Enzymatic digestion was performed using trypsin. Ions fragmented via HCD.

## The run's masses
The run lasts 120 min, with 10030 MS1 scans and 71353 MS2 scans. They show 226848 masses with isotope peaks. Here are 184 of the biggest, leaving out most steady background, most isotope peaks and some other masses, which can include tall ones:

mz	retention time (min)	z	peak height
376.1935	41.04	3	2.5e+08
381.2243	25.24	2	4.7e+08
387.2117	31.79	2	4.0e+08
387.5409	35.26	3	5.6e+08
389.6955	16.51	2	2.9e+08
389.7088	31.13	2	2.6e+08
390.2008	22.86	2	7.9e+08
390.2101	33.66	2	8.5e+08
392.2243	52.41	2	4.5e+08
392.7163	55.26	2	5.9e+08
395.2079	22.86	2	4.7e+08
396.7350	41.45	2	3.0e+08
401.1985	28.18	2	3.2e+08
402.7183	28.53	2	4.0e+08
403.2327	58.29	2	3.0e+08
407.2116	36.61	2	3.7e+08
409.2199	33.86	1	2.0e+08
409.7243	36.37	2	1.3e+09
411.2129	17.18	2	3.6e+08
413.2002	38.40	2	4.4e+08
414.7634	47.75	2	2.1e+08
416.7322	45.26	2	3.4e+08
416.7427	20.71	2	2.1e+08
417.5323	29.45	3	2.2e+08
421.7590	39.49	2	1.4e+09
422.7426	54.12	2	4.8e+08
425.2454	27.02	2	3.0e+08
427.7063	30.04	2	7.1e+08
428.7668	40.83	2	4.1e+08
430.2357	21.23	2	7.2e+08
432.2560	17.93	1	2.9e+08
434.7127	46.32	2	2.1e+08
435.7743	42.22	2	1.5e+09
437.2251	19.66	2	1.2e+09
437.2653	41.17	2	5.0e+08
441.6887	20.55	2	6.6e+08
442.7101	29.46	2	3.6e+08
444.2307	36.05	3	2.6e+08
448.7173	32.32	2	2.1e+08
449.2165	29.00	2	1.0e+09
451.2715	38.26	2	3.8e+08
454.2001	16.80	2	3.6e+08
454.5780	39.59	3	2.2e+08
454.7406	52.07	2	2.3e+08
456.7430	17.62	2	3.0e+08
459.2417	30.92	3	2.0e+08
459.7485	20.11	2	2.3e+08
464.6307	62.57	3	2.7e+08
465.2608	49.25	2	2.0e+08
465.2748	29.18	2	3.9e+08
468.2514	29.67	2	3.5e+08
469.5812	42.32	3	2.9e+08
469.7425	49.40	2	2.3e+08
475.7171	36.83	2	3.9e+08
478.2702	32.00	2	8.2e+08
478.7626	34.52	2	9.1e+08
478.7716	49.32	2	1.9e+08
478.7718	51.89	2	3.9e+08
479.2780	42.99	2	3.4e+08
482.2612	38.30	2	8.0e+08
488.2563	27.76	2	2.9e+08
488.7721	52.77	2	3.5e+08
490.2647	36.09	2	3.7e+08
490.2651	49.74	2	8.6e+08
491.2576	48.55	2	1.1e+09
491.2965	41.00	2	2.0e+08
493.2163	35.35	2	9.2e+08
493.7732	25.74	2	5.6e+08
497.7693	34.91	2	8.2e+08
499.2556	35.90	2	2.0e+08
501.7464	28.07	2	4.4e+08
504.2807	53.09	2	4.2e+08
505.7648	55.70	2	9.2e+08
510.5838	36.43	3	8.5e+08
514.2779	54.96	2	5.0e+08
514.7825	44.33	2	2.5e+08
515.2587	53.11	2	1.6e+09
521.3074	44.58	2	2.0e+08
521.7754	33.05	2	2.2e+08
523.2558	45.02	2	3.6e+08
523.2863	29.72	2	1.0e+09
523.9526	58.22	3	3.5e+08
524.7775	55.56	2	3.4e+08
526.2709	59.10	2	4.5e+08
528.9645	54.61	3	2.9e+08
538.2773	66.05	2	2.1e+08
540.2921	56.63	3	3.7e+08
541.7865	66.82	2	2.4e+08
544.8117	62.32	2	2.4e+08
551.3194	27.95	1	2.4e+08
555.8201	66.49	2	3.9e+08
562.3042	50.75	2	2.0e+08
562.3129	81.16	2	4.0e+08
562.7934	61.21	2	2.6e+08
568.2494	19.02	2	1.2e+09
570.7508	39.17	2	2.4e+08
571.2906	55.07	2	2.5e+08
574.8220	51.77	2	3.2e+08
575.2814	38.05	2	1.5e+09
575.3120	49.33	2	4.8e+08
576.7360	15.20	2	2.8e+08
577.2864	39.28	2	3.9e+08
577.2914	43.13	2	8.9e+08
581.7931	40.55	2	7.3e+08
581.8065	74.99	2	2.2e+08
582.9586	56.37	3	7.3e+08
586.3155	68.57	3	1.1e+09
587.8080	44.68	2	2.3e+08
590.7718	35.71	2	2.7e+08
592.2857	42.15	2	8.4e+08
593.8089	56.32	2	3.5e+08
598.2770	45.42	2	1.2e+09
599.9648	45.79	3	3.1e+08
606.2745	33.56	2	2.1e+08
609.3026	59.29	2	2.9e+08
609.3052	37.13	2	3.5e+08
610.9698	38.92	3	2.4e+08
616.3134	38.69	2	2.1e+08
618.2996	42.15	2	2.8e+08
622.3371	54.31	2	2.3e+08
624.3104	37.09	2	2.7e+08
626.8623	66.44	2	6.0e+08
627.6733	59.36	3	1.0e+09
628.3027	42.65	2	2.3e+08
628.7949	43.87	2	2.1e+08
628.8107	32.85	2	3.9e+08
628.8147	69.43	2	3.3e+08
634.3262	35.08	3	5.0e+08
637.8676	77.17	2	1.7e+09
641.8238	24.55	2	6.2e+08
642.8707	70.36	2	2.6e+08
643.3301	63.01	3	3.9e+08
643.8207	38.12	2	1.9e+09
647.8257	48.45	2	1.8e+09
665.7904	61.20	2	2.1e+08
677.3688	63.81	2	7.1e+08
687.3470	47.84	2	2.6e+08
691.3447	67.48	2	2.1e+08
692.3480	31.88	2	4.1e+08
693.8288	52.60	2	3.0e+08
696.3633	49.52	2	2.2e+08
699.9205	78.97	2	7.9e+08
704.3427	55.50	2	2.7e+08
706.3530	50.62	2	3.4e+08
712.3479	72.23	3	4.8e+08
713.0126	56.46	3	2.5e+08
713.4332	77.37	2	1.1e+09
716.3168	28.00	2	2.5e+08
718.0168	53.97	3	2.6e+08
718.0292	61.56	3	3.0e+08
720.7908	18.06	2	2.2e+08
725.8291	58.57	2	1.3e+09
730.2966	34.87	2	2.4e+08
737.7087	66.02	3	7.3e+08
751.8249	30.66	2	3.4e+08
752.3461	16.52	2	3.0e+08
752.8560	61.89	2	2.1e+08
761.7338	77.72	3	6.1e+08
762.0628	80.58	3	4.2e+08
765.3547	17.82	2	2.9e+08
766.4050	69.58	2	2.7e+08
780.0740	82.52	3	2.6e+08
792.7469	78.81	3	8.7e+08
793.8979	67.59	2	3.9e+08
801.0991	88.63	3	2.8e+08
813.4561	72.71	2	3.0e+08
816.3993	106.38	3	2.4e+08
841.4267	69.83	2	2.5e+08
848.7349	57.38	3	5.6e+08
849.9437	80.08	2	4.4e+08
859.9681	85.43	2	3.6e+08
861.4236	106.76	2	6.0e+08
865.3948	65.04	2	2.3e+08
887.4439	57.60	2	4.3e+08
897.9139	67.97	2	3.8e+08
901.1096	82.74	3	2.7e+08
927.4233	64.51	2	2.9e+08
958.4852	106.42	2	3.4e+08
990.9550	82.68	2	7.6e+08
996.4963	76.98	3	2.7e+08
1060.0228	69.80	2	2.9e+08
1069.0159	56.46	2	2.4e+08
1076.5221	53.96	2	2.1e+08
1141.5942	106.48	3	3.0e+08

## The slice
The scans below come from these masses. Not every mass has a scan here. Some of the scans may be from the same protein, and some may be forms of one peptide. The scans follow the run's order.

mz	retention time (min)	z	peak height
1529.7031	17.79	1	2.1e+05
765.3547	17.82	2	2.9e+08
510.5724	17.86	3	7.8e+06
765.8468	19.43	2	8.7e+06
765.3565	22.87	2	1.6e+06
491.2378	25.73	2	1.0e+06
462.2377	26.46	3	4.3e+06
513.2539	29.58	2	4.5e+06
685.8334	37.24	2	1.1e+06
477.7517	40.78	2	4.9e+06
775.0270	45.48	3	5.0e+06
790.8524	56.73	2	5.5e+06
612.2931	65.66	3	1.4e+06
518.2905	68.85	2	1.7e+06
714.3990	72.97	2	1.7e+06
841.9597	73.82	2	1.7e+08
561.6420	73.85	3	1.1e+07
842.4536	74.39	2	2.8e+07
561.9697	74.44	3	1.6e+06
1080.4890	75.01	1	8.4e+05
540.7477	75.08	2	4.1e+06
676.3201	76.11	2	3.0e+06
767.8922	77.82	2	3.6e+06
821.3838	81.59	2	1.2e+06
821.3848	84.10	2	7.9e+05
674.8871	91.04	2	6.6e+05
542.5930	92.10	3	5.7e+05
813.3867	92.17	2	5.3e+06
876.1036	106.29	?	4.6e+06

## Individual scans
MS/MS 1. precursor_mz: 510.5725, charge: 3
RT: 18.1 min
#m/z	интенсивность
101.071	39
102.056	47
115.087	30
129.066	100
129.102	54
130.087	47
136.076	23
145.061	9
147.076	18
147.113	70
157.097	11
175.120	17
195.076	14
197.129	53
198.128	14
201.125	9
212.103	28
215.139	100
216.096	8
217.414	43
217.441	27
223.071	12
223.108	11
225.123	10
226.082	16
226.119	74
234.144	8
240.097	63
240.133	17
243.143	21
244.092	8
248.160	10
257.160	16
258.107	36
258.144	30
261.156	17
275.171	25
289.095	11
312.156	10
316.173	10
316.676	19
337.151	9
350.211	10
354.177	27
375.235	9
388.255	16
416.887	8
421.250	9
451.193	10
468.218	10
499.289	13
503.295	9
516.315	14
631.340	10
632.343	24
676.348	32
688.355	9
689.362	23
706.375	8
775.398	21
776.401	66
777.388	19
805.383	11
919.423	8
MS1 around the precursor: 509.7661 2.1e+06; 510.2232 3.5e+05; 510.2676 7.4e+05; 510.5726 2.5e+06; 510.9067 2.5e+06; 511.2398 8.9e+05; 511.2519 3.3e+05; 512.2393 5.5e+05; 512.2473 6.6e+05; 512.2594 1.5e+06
Ranking:
  EQPQQNEC[Carbamidomethyl]QIQK (firm)
Ion assignments: 101.071 = immonium Q; 102.056 = a1+; 129.102 = y1-H2O+; 130.087 = y1-NH3+; 147.113 = y1+; 240.097 = b2-H2O+; 257.160 = y2-H2O+; 258.107 = b2+; 258.144 = y2-NH3+; 275.171 = y2+; 337.151 = b3-H2O+; 354.177 = int. QPQ; 388.255 = y3+; 468.218 = int. PQQN; 499.289 = y4-NH3+; 516.315 = y4+; 676.348 = y5+; 805.383 = y6+; 919.423 = y7+

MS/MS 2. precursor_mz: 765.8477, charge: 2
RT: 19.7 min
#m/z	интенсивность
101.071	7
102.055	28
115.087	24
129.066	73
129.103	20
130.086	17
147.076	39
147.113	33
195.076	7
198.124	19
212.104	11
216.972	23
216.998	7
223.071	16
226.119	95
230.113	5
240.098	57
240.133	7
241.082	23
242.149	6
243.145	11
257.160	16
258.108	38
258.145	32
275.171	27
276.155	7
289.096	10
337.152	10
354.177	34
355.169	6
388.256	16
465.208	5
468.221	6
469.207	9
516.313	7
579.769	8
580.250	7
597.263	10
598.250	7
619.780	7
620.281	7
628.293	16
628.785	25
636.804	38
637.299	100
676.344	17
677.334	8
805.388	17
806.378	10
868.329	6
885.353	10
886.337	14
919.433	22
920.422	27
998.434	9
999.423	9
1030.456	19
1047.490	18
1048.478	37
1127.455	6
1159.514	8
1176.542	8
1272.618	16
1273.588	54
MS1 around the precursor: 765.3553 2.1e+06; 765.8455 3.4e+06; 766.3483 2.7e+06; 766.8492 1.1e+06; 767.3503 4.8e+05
Compared with scan 1, the neutral mass is about 0.99 Da heavier. The peaks in common include that scan's b2+, y1+, y2+, y3+, y4+, y5+ and y6+. Moved by the same mass: that scan's y7+ to 920.422.
Ranking:
  EQPQQN[Deamidated]EC[Carbamidomethyl]QIQK (fair)
  EQPQQ[Deamidated]NEC[Carbamidomethyl]QIQK (speculative)
Ion assignments under the best match: 101.071 = immonium Q; 102.055 = a1+; 129.103 = y1-H2O+; 130.086 = y1-NH3+; 147.113 = y1+; 198.124 = int. QP-CO; 226.119 = int. QP; 230.113 = a2+; 240.098 = b2-H2O+; 241.082 = b2-NH3+; 242.149 = int. QI; 257.160 = y2-H2O+; 258.108 = b2+; 258.145 = y2-NH3+; 275.171 = y2+; 289.096 = int. C[Carbamidomethyl]Q; 337.152 = b3-H2O+; 354.177 = int. QPQ; 388.256 = y3+; 465.208 = b4-H2O+; 469.207 = int. PQQN[Deamidated]; 516.313 = y4+; 579.769 = y9-H2O++; 580.250 = y9-NH3++; 598.250 = int. PQQN[Deamidated]E; 628.293 = y10-H2O++; 628.785 = y10-NH3++; 637.299 = y10++; 676.344 = y5+; 805.388 = y6+; 920.422 = y7+; 1030.456 = y8-H2O+; 1048.478 = y8+; 1159.514 = y9-NH3+; 1176.542 = y9+; 1273.588 = y10+

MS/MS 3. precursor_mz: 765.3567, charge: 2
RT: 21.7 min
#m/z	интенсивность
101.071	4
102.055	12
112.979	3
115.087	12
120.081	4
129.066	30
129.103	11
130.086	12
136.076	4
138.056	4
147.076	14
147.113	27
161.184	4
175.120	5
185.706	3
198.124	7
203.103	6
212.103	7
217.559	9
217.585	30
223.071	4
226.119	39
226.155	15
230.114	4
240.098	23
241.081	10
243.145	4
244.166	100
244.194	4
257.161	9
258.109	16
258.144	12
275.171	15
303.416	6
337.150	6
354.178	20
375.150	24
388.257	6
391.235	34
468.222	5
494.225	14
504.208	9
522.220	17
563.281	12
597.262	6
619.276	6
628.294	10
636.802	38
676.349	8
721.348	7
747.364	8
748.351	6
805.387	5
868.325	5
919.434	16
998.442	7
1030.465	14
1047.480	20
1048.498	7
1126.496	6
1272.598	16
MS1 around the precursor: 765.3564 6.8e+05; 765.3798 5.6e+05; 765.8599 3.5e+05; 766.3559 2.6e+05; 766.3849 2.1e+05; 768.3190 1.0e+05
The same neutral mass as scan 1, at another charge, but 4 min later. Recurring here: scan 1's b2+, y1+, y2+, y3+, y5+, y6+ and y7+.
Ranking:
  EQPQQNEC[Carbamidomethyl]QIQK (firm)
Ion assignments: 101.071 = immonium Q; 102.055 = a1+; 129.103 = y1-H2O+; 130.086 = y1-NH3+; 147.113 = y1+; 230.114 = a2+; 240.098 = b2-H2O+; 241.081 = b2-NH3+; 257.161 = y2-H2O+; 258.109 = b2+; 258.144 = y2-NH3+; 275.171 = y2+; 337.150 = b3-H2O+; 354.178 = int. QPQ; 388.257 = y3+; 468.222 = int. PQQN; 597.262 = int. PQQNE; 628.294 = y10-NH3++; 636.802 = y10++; 676.349 = y5+; 805.387 = y6+; 919.434 = y7+; 1030.465 = y8-NH3+; 1047.480 = y8+; 1272.598 = y10+

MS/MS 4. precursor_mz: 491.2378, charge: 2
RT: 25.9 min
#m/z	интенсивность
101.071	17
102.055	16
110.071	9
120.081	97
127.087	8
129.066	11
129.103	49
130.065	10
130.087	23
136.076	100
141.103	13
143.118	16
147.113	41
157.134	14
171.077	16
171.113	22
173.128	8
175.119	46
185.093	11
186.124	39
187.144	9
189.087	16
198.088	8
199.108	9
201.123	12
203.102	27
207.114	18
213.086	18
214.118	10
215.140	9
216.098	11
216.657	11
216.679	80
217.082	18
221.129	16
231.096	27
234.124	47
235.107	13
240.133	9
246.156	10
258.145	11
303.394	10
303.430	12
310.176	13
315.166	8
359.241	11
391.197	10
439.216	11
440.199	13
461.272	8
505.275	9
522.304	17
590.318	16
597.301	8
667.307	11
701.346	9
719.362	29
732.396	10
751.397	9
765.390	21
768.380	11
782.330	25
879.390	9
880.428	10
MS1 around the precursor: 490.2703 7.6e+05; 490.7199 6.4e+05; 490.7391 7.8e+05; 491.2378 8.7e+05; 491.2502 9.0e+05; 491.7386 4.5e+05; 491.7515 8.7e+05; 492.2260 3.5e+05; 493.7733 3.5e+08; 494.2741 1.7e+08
Ranking:
  TDNEYLAR (firm)
Ion assignments: 102.055 = immonium E; 136.076 = immonium Y; 175.119 = y1+; 189.087 = a2+; 217.082 = b2+; 246.156 = y2+; 359.241 = y3+; 505.275 = y4-NH3+; 522.304 = y4+; 765.390 = y6+

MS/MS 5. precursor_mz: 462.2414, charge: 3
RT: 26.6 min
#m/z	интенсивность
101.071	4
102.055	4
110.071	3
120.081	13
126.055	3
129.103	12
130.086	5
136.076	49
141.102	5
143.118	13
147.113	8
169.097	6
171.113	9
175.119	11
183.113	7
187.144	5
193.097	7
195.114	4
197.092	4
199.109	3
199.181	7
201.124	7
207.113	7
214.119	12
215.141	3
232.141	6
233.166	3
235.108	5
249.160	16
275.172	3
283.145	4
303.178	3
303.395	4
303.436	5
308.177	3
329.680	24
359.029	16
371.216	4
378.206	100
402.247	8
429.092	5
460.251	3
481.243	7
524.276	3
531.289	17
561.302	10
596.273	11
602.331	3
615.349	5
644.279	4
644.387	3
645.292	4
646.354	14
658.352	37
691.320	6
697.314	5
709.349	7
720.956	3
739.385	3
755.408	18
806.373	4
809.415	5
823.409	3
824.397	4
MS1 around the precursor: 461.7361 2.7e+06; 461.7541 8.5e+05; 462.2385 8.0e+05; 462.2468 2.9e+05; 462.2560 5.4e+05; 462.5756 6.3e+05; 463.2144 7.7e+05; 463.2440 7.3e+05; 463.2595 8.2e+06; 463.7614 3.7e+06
Ranking:
  KQEEEPLEVQR (fair)
Ion assignments: 101.071 = immonium Q; 102.055 = immonium E; 120.081 = b2-H2O++; 175.119 = y1+; 303.178 = y2+; 371.216 = y6++; 402.247 = y3+; 531.289 = y4+

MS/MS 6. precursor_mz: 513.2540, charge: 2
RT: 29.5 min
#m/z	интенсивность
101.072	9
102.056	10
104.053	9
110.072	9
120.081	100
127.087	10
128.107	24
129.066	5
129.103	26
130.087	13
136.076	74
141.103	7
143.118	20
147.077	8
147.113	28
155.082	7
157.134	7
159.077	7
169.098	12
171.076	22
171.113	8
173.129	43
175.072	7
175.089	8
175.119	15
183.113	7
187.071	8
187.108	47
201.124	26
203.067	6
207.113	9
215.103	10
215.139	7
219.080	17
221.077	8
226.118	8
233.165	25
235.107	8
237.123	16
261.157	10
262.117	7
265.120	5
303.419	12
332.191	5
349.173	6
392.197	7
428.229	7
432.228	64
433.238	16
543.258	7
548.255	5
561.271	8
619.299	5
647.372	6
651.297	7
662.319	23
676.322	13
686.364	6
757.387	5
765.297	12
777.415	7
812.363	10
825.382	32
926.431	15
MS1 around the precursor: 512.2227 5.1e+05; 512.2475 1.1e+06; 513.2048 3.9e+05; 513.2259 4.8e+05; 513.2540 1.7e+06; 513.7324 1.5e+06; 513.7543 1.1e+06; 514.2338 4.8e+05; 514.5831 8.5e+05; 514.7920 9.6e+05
Ranking:
  VTYTEPGMK (firm)
Ion assignments: 102.056 = immonium E; 104.053 = immonium M; 129.103 = y1-H2O+; 130.087 = y1-NH3+; 136.076 = immonium Y; 147.113 = y1+; 173.129 = a2+; 183.113 = b2-H2O+; 201.124 = b2+; 432.228 = y4+; 543.258 = y5-H2O+; 561.271 = y5+; 662.319 = y6+; 825.382 = y7+; 926.431 = y8+

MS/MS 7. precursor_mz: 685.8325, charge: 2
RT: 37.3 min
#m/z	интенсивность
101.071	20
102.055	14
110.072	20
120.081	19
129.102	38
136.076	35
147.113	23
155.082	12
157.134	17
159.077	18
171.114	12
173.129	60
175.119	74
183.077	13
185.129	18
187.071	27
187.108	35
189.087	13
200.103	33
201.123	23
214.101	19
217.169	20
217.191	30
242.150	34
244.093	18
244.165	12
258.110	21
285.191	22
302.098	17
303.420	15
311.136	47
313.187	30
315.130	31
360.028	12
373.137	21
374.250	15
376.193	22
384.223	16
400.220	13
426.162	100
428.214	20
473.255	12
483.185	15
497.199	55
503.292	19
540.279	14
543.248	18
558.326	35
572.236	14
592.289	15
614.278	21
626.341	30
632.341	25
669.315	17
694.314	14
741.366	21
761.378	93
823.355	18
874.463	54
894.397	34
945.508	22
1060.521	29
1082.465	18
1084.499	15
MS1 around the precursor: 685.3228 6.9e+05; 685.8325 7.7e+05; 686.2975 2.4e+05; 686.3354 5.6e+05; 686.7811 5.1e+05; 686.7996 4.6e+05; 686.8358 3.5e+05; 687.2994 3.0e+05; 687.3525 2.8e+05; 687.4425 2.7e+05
Ranking:
  ADVDDIDHLSNR with an M+1 precursor (tentative)
Ion assignments: 110.072 = immonium H; 159.077 = a2+; 175.119 = y1+; 187.071 = b2+; 376.193 = y3+; 592.289 = y10++; 626.341 = y5+; 741.366 = y6+; 1084.499 = y9+

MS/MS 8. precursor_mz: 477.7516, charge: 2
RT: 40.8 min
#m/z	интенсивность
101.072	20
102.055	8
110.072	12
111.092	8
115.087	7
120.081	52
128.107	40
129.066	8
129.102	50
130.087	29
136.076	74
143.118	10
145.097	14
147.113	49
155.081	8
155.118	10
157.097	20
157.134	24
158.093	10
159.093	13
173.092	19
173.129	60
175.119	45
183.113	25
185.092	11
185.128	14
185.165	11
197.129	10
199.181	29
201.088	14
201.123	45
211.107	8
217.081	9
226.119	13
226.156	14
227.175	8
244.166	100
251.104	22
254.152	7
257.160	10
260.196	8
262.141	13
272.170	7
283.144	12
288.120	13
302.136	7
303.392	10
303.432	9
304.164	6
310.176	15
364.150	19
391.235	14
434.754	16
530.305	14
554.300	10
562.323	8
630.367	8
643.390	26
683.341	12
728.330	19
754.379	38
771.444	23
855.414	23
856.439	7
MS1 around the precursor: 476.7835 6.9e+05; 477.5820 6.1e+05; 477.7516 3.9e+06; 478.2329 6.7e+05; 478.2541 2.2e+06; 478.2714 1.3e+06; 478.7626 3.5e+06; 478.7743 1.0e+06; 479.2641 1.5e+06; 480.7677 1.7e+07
Ranking:
  VTAEYFPK (firm)
Ion assignments: 102.055 = immonium E; 120.081 = immonium F; 129.102 = y1-H2O+; 130.087 = y1-NH3+; 136.076 = immonium Y; 145.097 = int. TA-CO; 147.113 = y1+; 155.081 = int. TA-H2O; 173.092 = int. TA; 173.129 = a2+; 183.113 = b2-H2O+; 201.088 = int. AE; 201.123 = b2+; 226.156 = y2-H2O+; 244.166 = y2+; 254.152 = b3-H2O+; 302.136 = int. TAE; 364.150 = int. AEY; 391.235 = y3+; 554.300 = y4+; 683.341 = y5+; 754.379 = y6+

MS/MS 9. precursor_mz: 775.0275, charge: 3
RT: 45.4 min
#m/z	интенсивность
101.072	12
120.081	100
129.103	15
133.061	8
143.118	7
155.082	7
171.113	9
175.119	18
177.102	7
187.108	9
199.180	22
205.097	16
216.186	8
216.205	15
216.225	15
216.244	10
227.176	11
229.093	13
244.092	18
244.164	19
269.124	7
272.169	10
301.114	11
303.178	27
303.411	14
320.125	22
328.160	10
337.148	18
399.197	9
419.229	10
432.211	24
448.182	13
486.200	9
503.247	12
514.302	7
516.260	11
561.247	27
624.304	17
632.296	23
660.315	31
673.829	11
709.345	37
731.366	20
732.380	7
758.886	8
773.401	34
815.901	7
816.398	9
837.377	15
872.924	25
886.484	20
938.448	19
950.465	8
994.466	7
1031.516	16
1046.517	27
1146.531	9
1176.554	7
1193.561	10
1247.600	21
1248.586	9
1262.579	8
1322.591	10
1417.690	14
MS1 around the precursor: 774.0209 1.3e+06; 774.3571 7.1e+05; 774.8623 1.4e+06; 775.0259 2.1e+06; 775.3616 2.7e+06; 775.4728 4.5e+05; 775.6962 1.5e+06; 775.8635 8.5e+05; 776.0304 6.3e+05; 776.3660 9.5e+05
Ranking:
  FGDQMNNVAVTDGDKVEAEQR (firm)
Ion assignments: 101.072 = immonium Q; 120.081 = immonium F; 143.118 = int. VA-CO; 171.113 = int. VA; 175.119 = y1+; 177.102 = a2+; 205.097 = b2+; 229.093 = int. NN; 244.092 = int. DQ; 301.114 = int. GDQ; 303.178 = y2+; 320.125 = b3+; 328.160 = int. NNV; 399.197 = int. NNVA; 448.182 = b4+; 516.260 = y9++; 624.304 = y11++; 632.296 = y5+; 673.829 = y12++; 709.345 = y13++; 731.366 = y6+; 758.886 = y14++; 815.901 = y15++; 816.398 = y15++ isotope; 837.377 = b16-H2O++; 872.924 = y16++; 938.448 = y17++; 1031.516 = y9+; 1146.531 = y10+; 1247.600 = y11+; 1417.690 = y13+

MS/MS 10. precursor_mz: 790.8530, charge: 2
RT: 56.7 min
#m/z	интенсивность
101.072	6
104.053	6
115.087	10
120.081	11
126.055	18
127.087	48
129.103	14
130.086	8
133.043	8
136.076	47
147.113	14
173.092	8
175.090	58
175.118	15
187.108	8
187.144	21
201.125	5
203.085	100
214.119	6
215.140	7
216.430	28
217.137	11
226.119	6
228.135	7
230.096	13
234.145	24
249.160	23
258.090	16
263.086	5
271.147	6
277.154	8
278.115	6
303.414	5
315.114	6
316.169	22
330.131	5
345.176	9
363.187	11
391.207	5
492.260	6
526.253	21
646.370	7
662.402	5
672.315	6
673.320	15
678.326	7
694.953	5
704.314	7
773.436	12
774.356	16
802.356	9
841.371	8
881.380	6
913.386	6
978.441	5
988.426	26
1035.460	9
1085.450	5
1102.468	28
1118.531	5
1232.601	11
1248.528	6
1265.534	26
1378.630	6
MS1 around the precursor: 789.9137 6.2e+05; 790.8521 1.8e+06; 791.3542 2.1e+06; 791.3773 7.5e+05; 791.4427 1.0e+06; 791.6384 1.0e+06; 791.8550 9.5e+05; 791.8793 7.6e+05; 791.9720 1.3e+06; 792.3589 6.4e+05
Ranking:
  AMIYNGEEFYT[Formyl]SK (fair)
  AMIYNGEEFYTS[Formyl]K (speculative)
Ion assignments under the best match: 104.053 = immonium M; 120.081 = immonium F; 129.103 = y1-H2O+; 130.086 = y1-NH3+; 136.076 = immonium Y; 147.113 = y1+; 175.090 = a2+; 203.085 = b2+; 234.145 = y2+; 249.160 = int. IY-CO; 277.154 = int. IY; 278.115 = int. YN; 316.169 = b3+; 345.176 = y3-H2O+; 363.187 = y3+; 526.253 = y4+; 673.320 = y5+; 802.356 = y6+; 988.426 = y8+; 1085.450 = y9-NH3+; 1102.468 = y9+; 1265.534 = y10+; 1378.630 = y11+

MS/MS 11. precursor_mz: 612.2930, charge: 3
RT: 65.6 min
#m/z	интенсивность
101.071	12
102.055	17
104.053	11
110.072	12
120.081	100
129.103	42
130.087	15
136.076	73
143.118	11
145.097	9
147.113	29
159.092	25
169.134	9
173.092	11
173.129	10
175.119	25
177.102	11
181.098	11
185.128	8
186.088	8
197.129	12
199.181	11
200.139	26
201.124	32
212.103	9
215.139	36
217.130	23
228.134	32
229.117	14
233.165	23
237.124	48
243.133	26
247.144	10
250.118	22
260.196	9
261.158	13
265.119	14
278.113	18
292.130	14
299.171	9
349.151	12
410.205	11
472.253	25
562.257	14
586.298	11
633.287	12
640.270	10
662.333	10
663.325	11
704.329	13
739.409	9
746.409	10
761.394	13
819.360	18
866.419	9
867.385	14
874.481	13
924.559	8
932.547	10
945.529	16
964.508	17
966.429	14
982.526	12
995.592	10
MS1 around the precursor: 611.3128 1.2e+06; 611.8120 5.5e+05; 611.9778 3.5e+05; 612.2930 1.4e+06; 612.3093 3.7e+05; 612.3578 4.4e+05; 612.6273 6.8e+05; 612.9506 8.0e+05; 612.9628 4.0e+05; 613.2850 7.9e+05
Ranking:
  IESEGGFIETWNPNNK (fair)
Ion assignments: 102.055 = immonium E; 120.081 = immonium F; 129.103 = y1-H2O+; 130.087 = y1-NH3+; 147.113 = y1+; 159.092 = immonium W; 215.139 = a2+; 243.133 = b2+; 261.158 = y2+; 472.253 = y4+; 586.298 = y5+

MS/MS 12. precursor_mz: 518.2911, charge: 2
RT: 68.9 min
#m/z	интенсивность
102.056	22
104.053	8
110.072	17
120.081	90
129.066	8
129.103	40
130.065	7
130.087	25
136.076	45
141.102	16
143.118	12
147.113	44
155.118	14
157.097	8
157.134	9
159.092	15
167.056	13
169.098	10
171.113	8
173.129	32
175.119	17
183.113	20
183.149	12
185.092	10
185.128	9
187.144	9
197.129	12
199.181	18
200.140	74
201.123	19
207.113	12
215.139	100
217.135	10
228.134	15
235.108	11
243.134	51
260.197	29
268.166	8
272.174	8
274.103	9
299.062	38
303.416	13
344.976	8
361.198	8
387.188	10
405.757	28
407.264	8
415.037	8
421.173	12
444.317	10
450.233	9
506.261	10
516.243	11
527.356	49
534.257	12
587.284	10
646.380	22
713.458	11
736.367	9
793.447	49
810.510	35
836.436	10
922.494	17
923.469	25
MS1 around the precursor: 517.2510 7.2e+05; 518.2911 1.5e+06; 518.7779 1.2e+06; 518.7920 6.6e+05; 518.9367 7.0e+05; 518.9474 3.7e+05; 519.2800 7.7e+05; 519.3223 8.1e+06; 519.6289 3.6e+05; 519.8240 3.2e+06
Ranking:
  LEFSDALLK (firm)
Ion assignments: 102.056 = immonium E; 120.081 = immonium F; 129.103 = y1-H2O+; 130.087 = y1-NH3+; 147.113 = y1+; 215.139 = a2+; 243.134 = b2+; 260.197 = y2+; 274.103 = int. SDA; 387.188 = int. SDAL; 421.173 = int. FSDA; 444.317 = y4+; 646.380 = y6+; 793.447 = y7+; 922.494 = y8+

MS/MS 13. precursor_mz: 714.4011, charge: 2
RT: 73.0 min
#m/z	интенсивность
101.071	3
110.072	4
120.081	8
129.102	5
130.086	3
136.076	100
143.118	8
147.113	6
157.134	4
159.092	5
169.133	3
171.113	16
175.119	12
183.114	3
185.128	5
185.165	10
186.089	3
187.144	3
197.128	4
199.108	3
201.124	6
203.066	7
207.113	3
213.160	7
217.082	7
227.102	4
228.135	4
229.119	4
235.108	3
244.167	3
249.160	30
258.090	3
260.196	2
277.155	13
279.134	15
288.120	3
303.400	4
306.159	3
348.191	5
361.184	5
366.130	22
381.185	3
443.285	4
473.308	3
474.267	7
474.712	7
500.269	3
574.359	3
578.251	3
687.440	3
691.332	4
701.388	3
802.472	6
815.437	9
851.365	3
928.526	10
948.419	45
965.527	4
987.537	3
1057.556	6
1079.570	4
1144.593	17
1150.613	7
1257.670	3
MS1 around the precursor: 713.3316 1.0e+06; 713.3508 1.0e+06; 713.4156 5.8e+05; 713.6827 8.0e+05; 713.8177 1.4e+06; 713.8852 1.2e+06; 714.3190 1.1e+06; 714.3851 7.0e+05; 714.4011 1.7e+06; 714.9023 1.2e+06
Ranking:
  VAISELNNIIADR (firm)
Ion assignments: 143.118 = a2+; 171.113 = b2+; 175.119 = y1+; 361.184 = y3+; 474.267 = y4+; 500.269 = b5+; 701.388 = y6+; 815.437 = y7+; 928.526 = y8+; 1057.556 = y9+; 1144.593 = y10+; 1257.670 = y11+

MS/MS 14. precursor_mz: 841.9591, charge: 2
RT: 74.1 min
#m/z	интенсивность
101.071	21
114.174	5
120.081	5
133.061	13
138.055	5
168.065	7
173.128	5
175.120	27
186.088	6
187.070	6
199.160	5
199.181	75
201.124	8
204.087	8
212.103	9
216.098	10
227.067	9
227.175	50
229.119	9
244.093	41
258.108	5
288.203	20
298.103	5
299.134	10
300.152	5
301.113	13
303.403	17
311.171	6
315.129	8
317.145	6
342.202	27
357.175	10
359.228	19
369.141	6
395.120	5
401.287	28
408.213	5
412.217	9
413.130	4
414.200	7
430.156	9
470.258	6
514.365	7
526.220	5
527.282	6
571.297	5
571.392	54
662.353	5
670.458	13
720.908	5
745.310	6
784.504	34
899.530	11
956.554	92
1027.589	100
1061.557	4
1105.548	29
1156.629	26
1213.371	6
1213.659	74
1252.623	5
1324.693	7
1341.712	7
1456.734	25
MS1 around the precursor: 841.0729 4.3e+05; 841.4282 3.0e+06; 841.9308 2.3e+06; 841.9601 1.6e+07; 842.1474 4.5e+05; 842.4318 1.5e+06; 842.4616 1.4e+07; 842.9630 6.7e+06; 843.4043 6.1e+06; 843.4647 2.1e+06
Ranking:
  LLDQGEAGDNVGLLLR (firm)
Ion assignments: 101.071 = immonium Q; 175.120 = y1+; 186.088 = int. QG; 187.070 = int. GE; 199.181 = a2+; 201.124 = int. LD-CO; 216.098 = int. DQ-CO; 227.175 = b2+; 229.119 = int. LD; 244.093 = int. DQ; 258.108 = int. GEA; 288.203 = y2+; 301.113 = int. DQG; 315.129 = int. QGE; 342.202 = b3+; 357.175 = int. LDQ; 401.287 = y3+; 414.200 = int. LDQG; 430.156 = int. DQGE; 470.258 = b4+; 514.365 = y4+; 527.282 = b5+; 571.392 = y5+; 662.353 = y13-H2O++; 670.458 = y6+; 784.504 = y7+; 899.530 = y8+; 956.554 = y9+; 1027.589 = y10+; 1156.629 = y11+; 1213.659 = y12+; 1324.693 = y13-NH3+; 1341.712 = y13+; 1456.734 = y14+

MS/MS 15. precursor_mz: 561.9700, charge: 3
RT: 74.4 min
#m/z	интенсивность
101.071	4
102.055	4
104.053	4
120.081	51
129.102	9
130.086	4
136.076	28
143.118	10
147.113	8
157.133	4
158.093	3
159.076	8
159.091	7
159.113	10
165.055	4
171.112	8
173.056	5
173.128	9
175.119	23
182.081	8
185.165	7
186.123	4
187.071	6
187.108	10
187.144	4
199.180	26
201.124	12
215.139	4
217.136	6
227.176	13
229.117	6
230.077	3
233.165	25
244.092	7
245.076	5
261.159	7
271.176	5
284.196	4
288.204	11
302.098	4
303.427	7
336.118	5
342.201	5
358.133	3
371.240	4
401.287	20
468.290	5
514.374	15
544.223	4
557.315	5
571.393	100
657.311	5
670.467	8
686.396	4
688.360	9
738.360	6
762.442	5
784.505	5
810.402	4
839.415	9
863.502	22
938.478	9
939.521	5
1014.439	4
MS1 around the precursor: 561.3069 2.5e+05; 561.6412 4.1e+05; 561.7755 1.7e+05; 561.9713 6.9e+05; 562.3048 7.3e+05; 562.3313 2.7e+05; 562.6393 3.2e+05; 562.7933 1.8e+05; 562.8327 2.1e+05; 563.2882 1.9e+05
Compared with scan 14, this peptide measures about 0.98 Da heavier. The peaks in common include that scan's b3+, y1+, y2+, y3+, y4+, y5+, y6+ and y7+.
Ranking:
  LLDQ[Deamidated]GEAGDNVGLLLR (good)
Ion assignments: 102.055 = immonium E; 158.093 = y1-NH3+; 175.119 = y1+; 199.180 = a2+; 227.176 = b2+; 244.092 = int. AGD; 271.176 = y2-NH3+; 284.196 = int. GLL; 288.204 = y2+; 302.098 = int. DQ[Deamidated]G; 342.201 = b3+; 358.133 = int. AGDN; 401.287 = y3+; 514.374 = y4+; 571.393 = y5+; 657.311 = b6+; 670.467 = y6+; 784.505 = y7+; 939.521 = y9-NH3+; 1014.439 = b10+

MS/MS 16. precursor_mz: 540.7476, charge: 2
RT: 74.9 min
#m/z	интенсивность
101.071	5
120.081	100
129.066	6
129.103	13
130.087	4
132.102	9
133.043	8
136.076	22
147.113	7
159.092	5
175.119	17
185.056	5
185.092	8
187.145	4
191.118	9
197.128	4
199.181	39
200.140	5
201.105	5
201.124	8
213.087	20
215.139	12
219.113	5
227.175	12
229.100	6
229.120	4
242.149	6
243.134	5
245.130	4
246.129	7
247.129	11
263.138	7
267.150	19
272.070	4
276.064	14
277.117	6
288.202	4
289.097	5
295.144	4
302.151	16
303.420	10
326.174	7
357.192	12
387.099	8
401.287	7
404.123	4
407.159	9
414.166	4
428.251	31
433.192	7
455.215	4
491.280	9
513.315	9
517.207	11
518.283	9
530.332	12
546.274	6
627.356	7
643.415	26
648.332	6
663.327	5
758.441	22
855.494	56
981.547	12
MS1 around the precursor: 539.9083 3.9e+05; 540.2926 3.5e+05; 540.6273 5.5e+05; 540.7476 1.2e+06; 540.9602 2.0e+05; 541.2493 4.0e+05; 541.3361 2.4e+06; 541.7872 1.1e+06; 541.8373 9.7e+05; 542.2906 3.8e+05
Ranking:
  FGPMIQC[Carbamidomethyl]DL (good)
Ion assignments: 101.071 = immonium Q; 120.081 = immonium F; 132.102 = y1+; 133.043 = immonium C(cam); 229.120 = y2-H2O+; 247.129 = y2+; 302.151 = b3+; 404.123 = int. QC[Carbamidomethyl]D; 407.159 = y3+; 433.192 = b4+; 517.207 = y4-H2O+; 518.283 = a5+; 546.274 = b5+

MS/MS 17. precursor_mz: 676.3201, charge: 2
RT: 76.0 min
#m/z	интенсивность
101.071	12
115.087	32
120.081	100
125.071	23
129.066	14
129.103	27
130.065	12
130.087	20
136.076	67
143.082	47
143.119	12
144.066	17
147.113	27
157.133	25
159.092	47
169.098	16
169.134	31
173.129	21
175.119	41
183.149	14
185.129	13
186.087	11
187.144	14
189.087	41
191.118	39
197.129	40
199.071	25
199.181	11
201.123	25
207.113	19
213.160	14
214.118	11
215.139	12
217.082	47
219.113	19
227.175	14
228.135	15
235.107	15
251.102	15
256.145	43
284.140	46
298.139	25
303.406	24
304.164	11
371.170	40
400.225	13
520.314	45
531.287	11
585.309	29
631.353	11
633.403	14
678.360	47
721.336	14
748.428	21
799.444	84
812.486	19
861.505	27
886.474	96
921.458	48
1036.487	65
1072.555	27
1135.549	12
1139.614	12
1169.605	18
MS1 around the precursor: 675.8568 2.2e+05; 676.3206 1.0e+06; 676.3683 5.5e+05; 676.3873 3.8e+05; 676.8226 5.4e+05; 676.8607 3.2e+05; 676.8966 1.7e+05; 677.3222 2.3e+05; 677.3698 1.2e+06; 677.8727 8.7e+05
Ranking:
  DTVDGWFNIER (firm)
Ion assignments: 120.081 = immonium F; 159.092 = immonium W; 175.119 = y1+; 189.087 = a2+; 199.071 = b2-H2O+; 217.082 = b2+; 298.139 = b3-H2O+; 304.164 = y2+; 400.225 = y3-NH3+; 531.287 = y4+; 678.360 = y5+; 921.458 = y7+; 1036.487 = y8+; 1135.549 = y9+

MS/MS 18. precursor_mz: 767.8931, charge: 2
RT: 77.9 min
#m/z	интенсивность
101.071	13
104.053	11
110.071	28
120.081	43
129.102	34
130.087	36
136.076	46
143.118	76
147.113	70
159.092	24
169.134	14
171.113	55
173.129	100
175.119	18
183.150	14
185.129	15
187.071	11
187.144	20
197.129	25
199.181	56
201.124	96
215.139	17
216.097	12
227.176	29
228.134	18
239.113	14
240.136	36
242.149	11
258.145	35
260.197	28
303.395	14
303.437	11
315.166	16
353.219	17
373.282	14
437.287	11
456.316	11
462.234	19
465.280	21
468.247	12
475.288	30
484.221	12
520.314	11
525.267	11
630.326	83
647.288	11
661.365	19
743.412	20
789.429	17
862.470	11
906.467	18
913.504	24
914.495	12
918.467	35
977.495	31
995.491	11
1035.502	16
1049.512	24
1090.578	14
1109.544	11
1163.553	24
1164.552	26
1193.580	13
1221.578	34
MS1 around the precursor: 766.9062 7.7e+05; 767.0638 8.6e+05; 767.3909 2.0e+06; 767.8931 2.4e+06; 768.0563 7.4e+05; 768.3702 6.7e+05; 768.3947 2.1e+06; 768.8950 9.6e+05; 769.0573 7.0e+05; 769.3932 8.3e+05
Ranking:
  SLIGEEYLPAWEK (firm)
Ion assignments: 129.102 = y1-H2O+; 130.087 = y1-NH3+; 136.076 = immonium Y; 147.113 = y1+; 159.092 = immonium W; 173.129 = a2+; 201.124 = b2+; 258.145 = y2-H2O+; 353.219 = b4-H2O+; 462.234 = y3+; 484.221 = int. PAWE; 630.326 = y5+; 743.412 = y6+; 906.467 = y7+; 1035.502 = y8+; 1164.552 = y9+; 1221.578 = y10+
Probably mixed in: IITHPNFNGNTLDNDIM[Oxidation]LIK (3+), giving 227.176 = b2+; 260.197 = y2+; 373.282 = y3+; 465.280 = b4+; 520.314 = y4+; 862.470 = y7+; 977.495 = y8+; 1090.578 = y9+

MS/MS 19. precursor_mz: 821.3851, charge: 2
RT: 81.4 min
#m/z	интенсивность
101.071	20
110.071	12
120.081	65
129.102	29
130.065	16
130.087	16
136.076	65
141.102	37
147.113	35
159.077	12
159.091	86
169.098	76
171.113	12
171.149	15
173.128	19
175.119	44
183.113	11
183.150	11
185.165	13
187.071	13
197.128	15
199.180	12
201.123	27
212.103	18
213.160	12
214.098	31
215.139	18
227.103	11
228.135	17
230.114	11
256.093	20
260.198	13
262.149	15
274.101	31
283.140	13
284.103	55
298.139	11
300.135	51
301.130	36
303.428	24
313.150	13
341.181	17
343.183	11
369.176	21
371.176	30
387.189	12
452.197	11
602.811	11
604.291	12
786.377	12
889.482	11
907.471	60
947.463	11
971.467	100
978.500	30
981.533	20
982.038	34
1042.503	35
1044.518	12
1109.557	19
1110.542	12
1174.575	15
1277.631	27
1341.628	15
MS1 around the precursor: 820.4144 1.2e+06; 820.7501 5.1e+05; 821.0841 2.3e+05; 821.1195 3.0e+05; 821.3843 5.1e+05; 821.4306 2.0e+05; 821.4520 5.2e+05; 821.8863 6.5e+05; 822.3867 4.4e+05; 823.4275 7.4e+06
Ranking:
  WNPAMAPYIFM[Oxidation]ER (good)
Ion assignments: 120.081 = immonium F; 136.076 = immonium Y; 159.091 = immonium W; 175.119 = y1+; 283.140 = int. NPA; 284.103 = b2-NH3+; 300.135 = int. PAM; 301.130 = b2+; 371.176 = int. PAMA; 452.197 = b4-NH3+; 907.471 = y7-CH4SO+; 971.467 = y7+; 978.500 = y8-CH4SO+; 1042.503 = y8+; 1277.631 = y11-CH4SO+; 1341.628 = y11+

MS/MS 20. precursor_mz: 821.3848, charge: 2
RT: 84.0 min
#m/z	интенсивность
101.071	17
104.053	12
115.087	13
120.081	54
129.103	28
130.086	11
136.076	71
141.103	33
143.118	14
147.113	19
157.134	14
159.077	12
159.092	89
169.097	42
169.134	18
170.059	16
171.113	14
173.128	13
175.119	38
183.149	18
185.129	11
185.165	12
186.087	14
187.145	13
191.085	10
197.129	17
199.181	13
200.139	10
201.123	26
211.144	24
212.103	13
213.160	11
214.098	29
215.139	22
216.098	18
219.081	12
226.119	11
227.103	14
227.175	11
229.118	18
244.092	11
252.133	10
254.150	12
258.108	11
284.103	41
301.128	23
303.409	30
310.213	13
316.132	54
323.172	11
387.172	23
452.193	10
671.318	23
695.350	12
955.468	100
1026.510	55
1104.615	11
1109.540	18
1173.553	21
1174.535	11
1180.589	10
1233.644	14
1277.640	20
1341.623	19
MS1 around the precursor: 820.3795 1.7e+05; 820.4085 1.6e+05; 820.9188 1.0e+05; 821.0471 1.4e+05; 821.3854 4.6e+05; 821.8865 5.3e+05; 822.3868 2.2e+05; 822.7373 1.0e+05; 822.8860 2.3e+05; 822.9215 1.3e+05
The same precursor as scan 19, but 3 min later. A modification may sit on another residue here, which would move the fragments between the two sites. Shared peaks include that scan's b2+, y1+ and y11+.
Ranking:
  WNPAM[Oxidation]APYIFMER (firm)
Ion assignments: 104.053 = immonium M; 120.081 = immonium F; 136.076 = immonium Y; 159.092 = immonium W; 175.119 = y1+; 284.103 = b2-NH3+; 301.128 = b2+; 316.132 = int. PAM[Oxidation]; 387.172 = int. PAM[Oxidation]A; 452.193 = b4-NH3+; 671.318 = y11++; 695.350 = y5+; 955.468 = y7+; 1026.510 = y8+; 1109.540 = y9-CH4SO+; 1173.553 = y9+; 1277.640 = y11-CH4SO+; 1341.623 = y11+

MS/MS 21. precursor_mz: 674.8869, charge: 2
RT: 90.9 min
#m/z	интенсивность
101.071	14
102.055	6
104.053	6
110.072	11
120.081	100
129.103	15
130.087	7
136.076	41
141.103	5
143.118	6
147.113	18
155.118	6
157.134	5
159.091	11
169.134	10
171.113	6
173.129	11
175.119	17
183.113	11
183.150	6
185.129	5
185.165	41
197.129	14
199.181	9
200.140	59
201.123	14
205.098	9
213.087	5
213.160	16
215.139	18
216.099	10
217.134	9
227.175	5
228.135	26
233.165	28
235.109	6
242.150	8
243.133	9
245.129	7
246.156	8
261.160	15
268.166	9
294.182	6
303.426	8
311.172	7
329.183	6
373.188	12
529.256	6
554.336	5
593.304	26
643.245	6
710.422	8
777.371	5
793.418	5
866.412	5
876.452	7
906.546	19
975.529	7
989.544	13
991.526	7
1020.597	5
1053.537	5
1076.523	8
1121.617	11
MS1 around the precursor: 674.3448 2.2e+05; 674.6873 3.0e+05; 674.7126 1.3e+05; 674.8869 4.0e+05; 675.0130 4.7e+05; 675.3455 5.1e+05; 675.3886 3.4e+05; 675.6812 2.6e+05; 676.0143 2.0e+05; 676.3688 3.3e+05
Ranking:
  NITNPVGVFLFK (firm)
Ion assignments: 120.081 = immonium F; 129.103 = y1-H2O+; 130.087 = y1-NH3+; 147.113 = y1+; 200.140 = a2+; 228.135 = b2+; 294.182 = y2+; 311.172 = b3-H2O+; 329.183 = b3+; 554.336 = y4+; 710.422 = y6+; 906.546 = y8+; 1020.597 = y9+

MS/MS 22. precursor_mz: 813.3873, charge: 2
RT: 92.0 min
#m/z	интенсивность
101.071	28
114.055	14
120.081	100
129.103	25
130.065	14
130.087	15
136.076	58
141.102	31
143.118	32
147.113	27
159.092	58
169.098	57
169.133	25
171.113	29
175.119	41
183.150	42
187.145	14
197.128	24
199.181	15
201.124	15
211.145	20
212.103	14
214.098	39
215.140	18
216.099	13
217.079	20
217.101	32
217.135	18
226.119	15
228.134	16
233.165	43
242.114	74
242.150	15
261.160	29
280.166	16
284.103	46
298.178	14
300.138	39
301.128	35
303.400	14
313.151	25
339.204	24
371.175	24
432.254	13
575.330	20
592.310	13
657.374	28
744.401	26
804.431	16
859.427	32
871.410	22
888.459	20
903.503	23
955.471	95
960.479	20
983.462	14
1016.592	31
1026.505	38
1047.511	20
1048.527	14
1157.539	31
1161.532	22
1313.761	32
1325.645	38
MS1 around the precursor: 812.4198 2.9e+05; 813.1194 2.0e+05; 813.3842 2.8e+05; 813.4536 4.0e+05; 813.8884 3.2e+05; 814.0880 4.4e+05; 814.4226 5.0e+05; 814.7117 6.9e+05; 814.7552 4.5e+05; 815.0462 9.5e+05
Relative to scan 20, the neutral mass is about 16.00 Da lighter. The peaks in common include scan 20's b2+, y1+, y7+ and y8+. Shifted by that mass: scan 20's y9+ to 1157.539, y11+ to 1325.645.
Ranking:
  WNPAMAPYIFMER (good)
Ion assignments: 120.081 = immonium F; 136.076 = immonium Y; 159.092 = immonium W; 175.119 = y1+; 284.103 = b2-NH3+; 300.138 = int. PAM; 301.128 = b2+; 371.175 = int. PAMA; 955.471 = y7+; 1026.505 = y8+; 1157.539 = y9+; 1325.645 = y11+

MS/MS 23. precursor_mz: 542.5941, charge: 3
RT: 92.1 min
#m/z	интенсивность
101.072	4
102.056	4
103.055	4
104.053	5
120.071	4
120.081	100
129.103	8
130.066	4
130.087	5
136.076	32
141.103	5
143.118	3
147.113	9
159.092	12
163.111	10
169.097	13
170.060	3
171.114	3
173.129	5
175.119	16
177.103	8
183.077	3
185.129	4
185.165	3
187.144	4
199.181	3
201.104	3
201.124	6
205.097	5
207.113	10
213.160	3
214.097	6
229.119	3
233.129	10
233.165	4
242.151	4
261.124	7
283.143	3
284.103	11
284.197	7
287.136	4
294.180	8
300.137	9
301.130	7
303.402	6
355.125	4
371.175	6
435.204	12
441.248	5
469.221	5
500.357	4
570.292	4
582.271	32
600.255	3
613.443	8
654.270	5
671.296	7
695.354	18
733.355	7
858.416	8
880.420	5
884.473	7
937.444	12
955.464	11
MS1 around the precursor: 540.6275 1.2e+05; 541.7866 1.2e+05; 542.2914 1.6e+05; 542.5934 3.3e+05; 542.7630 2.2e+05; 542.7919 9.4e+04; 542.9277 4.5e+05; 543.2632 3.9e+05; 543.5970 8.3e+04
The same neutral mass as scan 22, at another charge and at about the same time. The peaks in common include that scan's b2+, y1+ and y7+.
Ranking:
  WNPAMAPYIFMER (firm)
Ion assignments: 102.056 = immonium E; 104.053 = immonium M; 120.081 = immonium F; 136.076 = immonium Y; 141.103 = int. PA-CO; 159.092 = immonium W; 169.097 = int. PA; 175.119 = y1+; 233.129 = int. PY-CO; 261.124 = int. PY; 283.143 = int. NPA; 284.103 = b2-NH3+; 287.136 = y2-NH3+; 300.137 = int. PAM; 301.130 = b2+; 371.175 = int. PAMA; 435.204 = y3+; 469.221 = b4+; 582.271 = y4+; 600.255 = b5+; 654.270 = b6-NH3+; 671.296 = b6+; 695.354 = y5+; 858.416 = y6+; 937.444 = y7-H2O+; 955.464 = y7+

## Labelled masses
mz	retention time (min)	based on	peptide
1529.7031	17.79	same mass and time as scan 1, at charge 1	EQPQQNEC[Carbamidomethyl]QIQK
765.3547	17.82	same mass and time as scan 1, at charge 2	EQPQQNEC[Carbamidomethyl]QIQK
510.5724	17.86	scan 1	EQPQQNEC[Carbamidomethyl]QIQK
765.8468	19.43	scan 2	EQPQQN[Deamidated]EC[Carbamidomethyl]QIQK (site uncertain)
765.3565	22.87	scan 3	EQPQQNEC[Carbamidomethyl]QIQK
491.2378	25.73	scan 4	TDNEYLAR
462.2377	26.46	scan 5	KQEEEPLEVQR (uncertain)
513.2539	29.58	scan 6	VTYTEPGMK
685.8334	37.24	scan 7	ADVDDIDHLSNR with an M+1 precursor (uncertain)
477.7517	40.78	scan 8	VTAEYFPK
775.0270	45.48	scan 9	FGDQMNNVAVTDGDKVEAEQR
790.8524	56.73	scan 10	AMIYNGEEFYT[Formyl]SK (site uncertain)
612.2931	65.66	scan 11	IESEGGFIETWNPNNK (uncertain)
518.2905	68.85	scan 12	LEFSDALLK
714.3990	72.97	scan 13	VAISELNNIIADR
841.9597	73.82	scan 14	LLDQGEAGDNVGLLLR
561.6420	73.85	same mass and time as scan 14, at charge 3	LLDQGEAGDNVGLLLR
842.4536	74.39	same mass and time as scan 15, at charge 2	LLDQ[Deamidated]GEAGDNVGLLLR
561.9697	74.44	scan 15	LLDQ[Deamidated]GEAGDNVGLLLR
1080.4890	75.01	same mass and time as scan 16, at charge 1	FGPMIQC[Carbamidomethyl]DL
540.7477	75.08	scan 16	FGPMIQC[Carbamidomethyl]DL
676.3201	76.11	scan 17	DTVDGWFNIER
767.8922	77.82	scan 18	SLIGEEYLPAWEK
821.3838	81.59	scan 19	WNPAMAPYIFM[Oxidation]ER
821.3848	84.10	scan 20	WNPAM[Oxidation]APYIFMER
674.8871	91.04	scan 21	NITNPVGVFLFK
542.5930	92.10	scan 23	WNPAMAPYIFMER
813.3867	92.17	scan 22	WNPAMAPYIFMER
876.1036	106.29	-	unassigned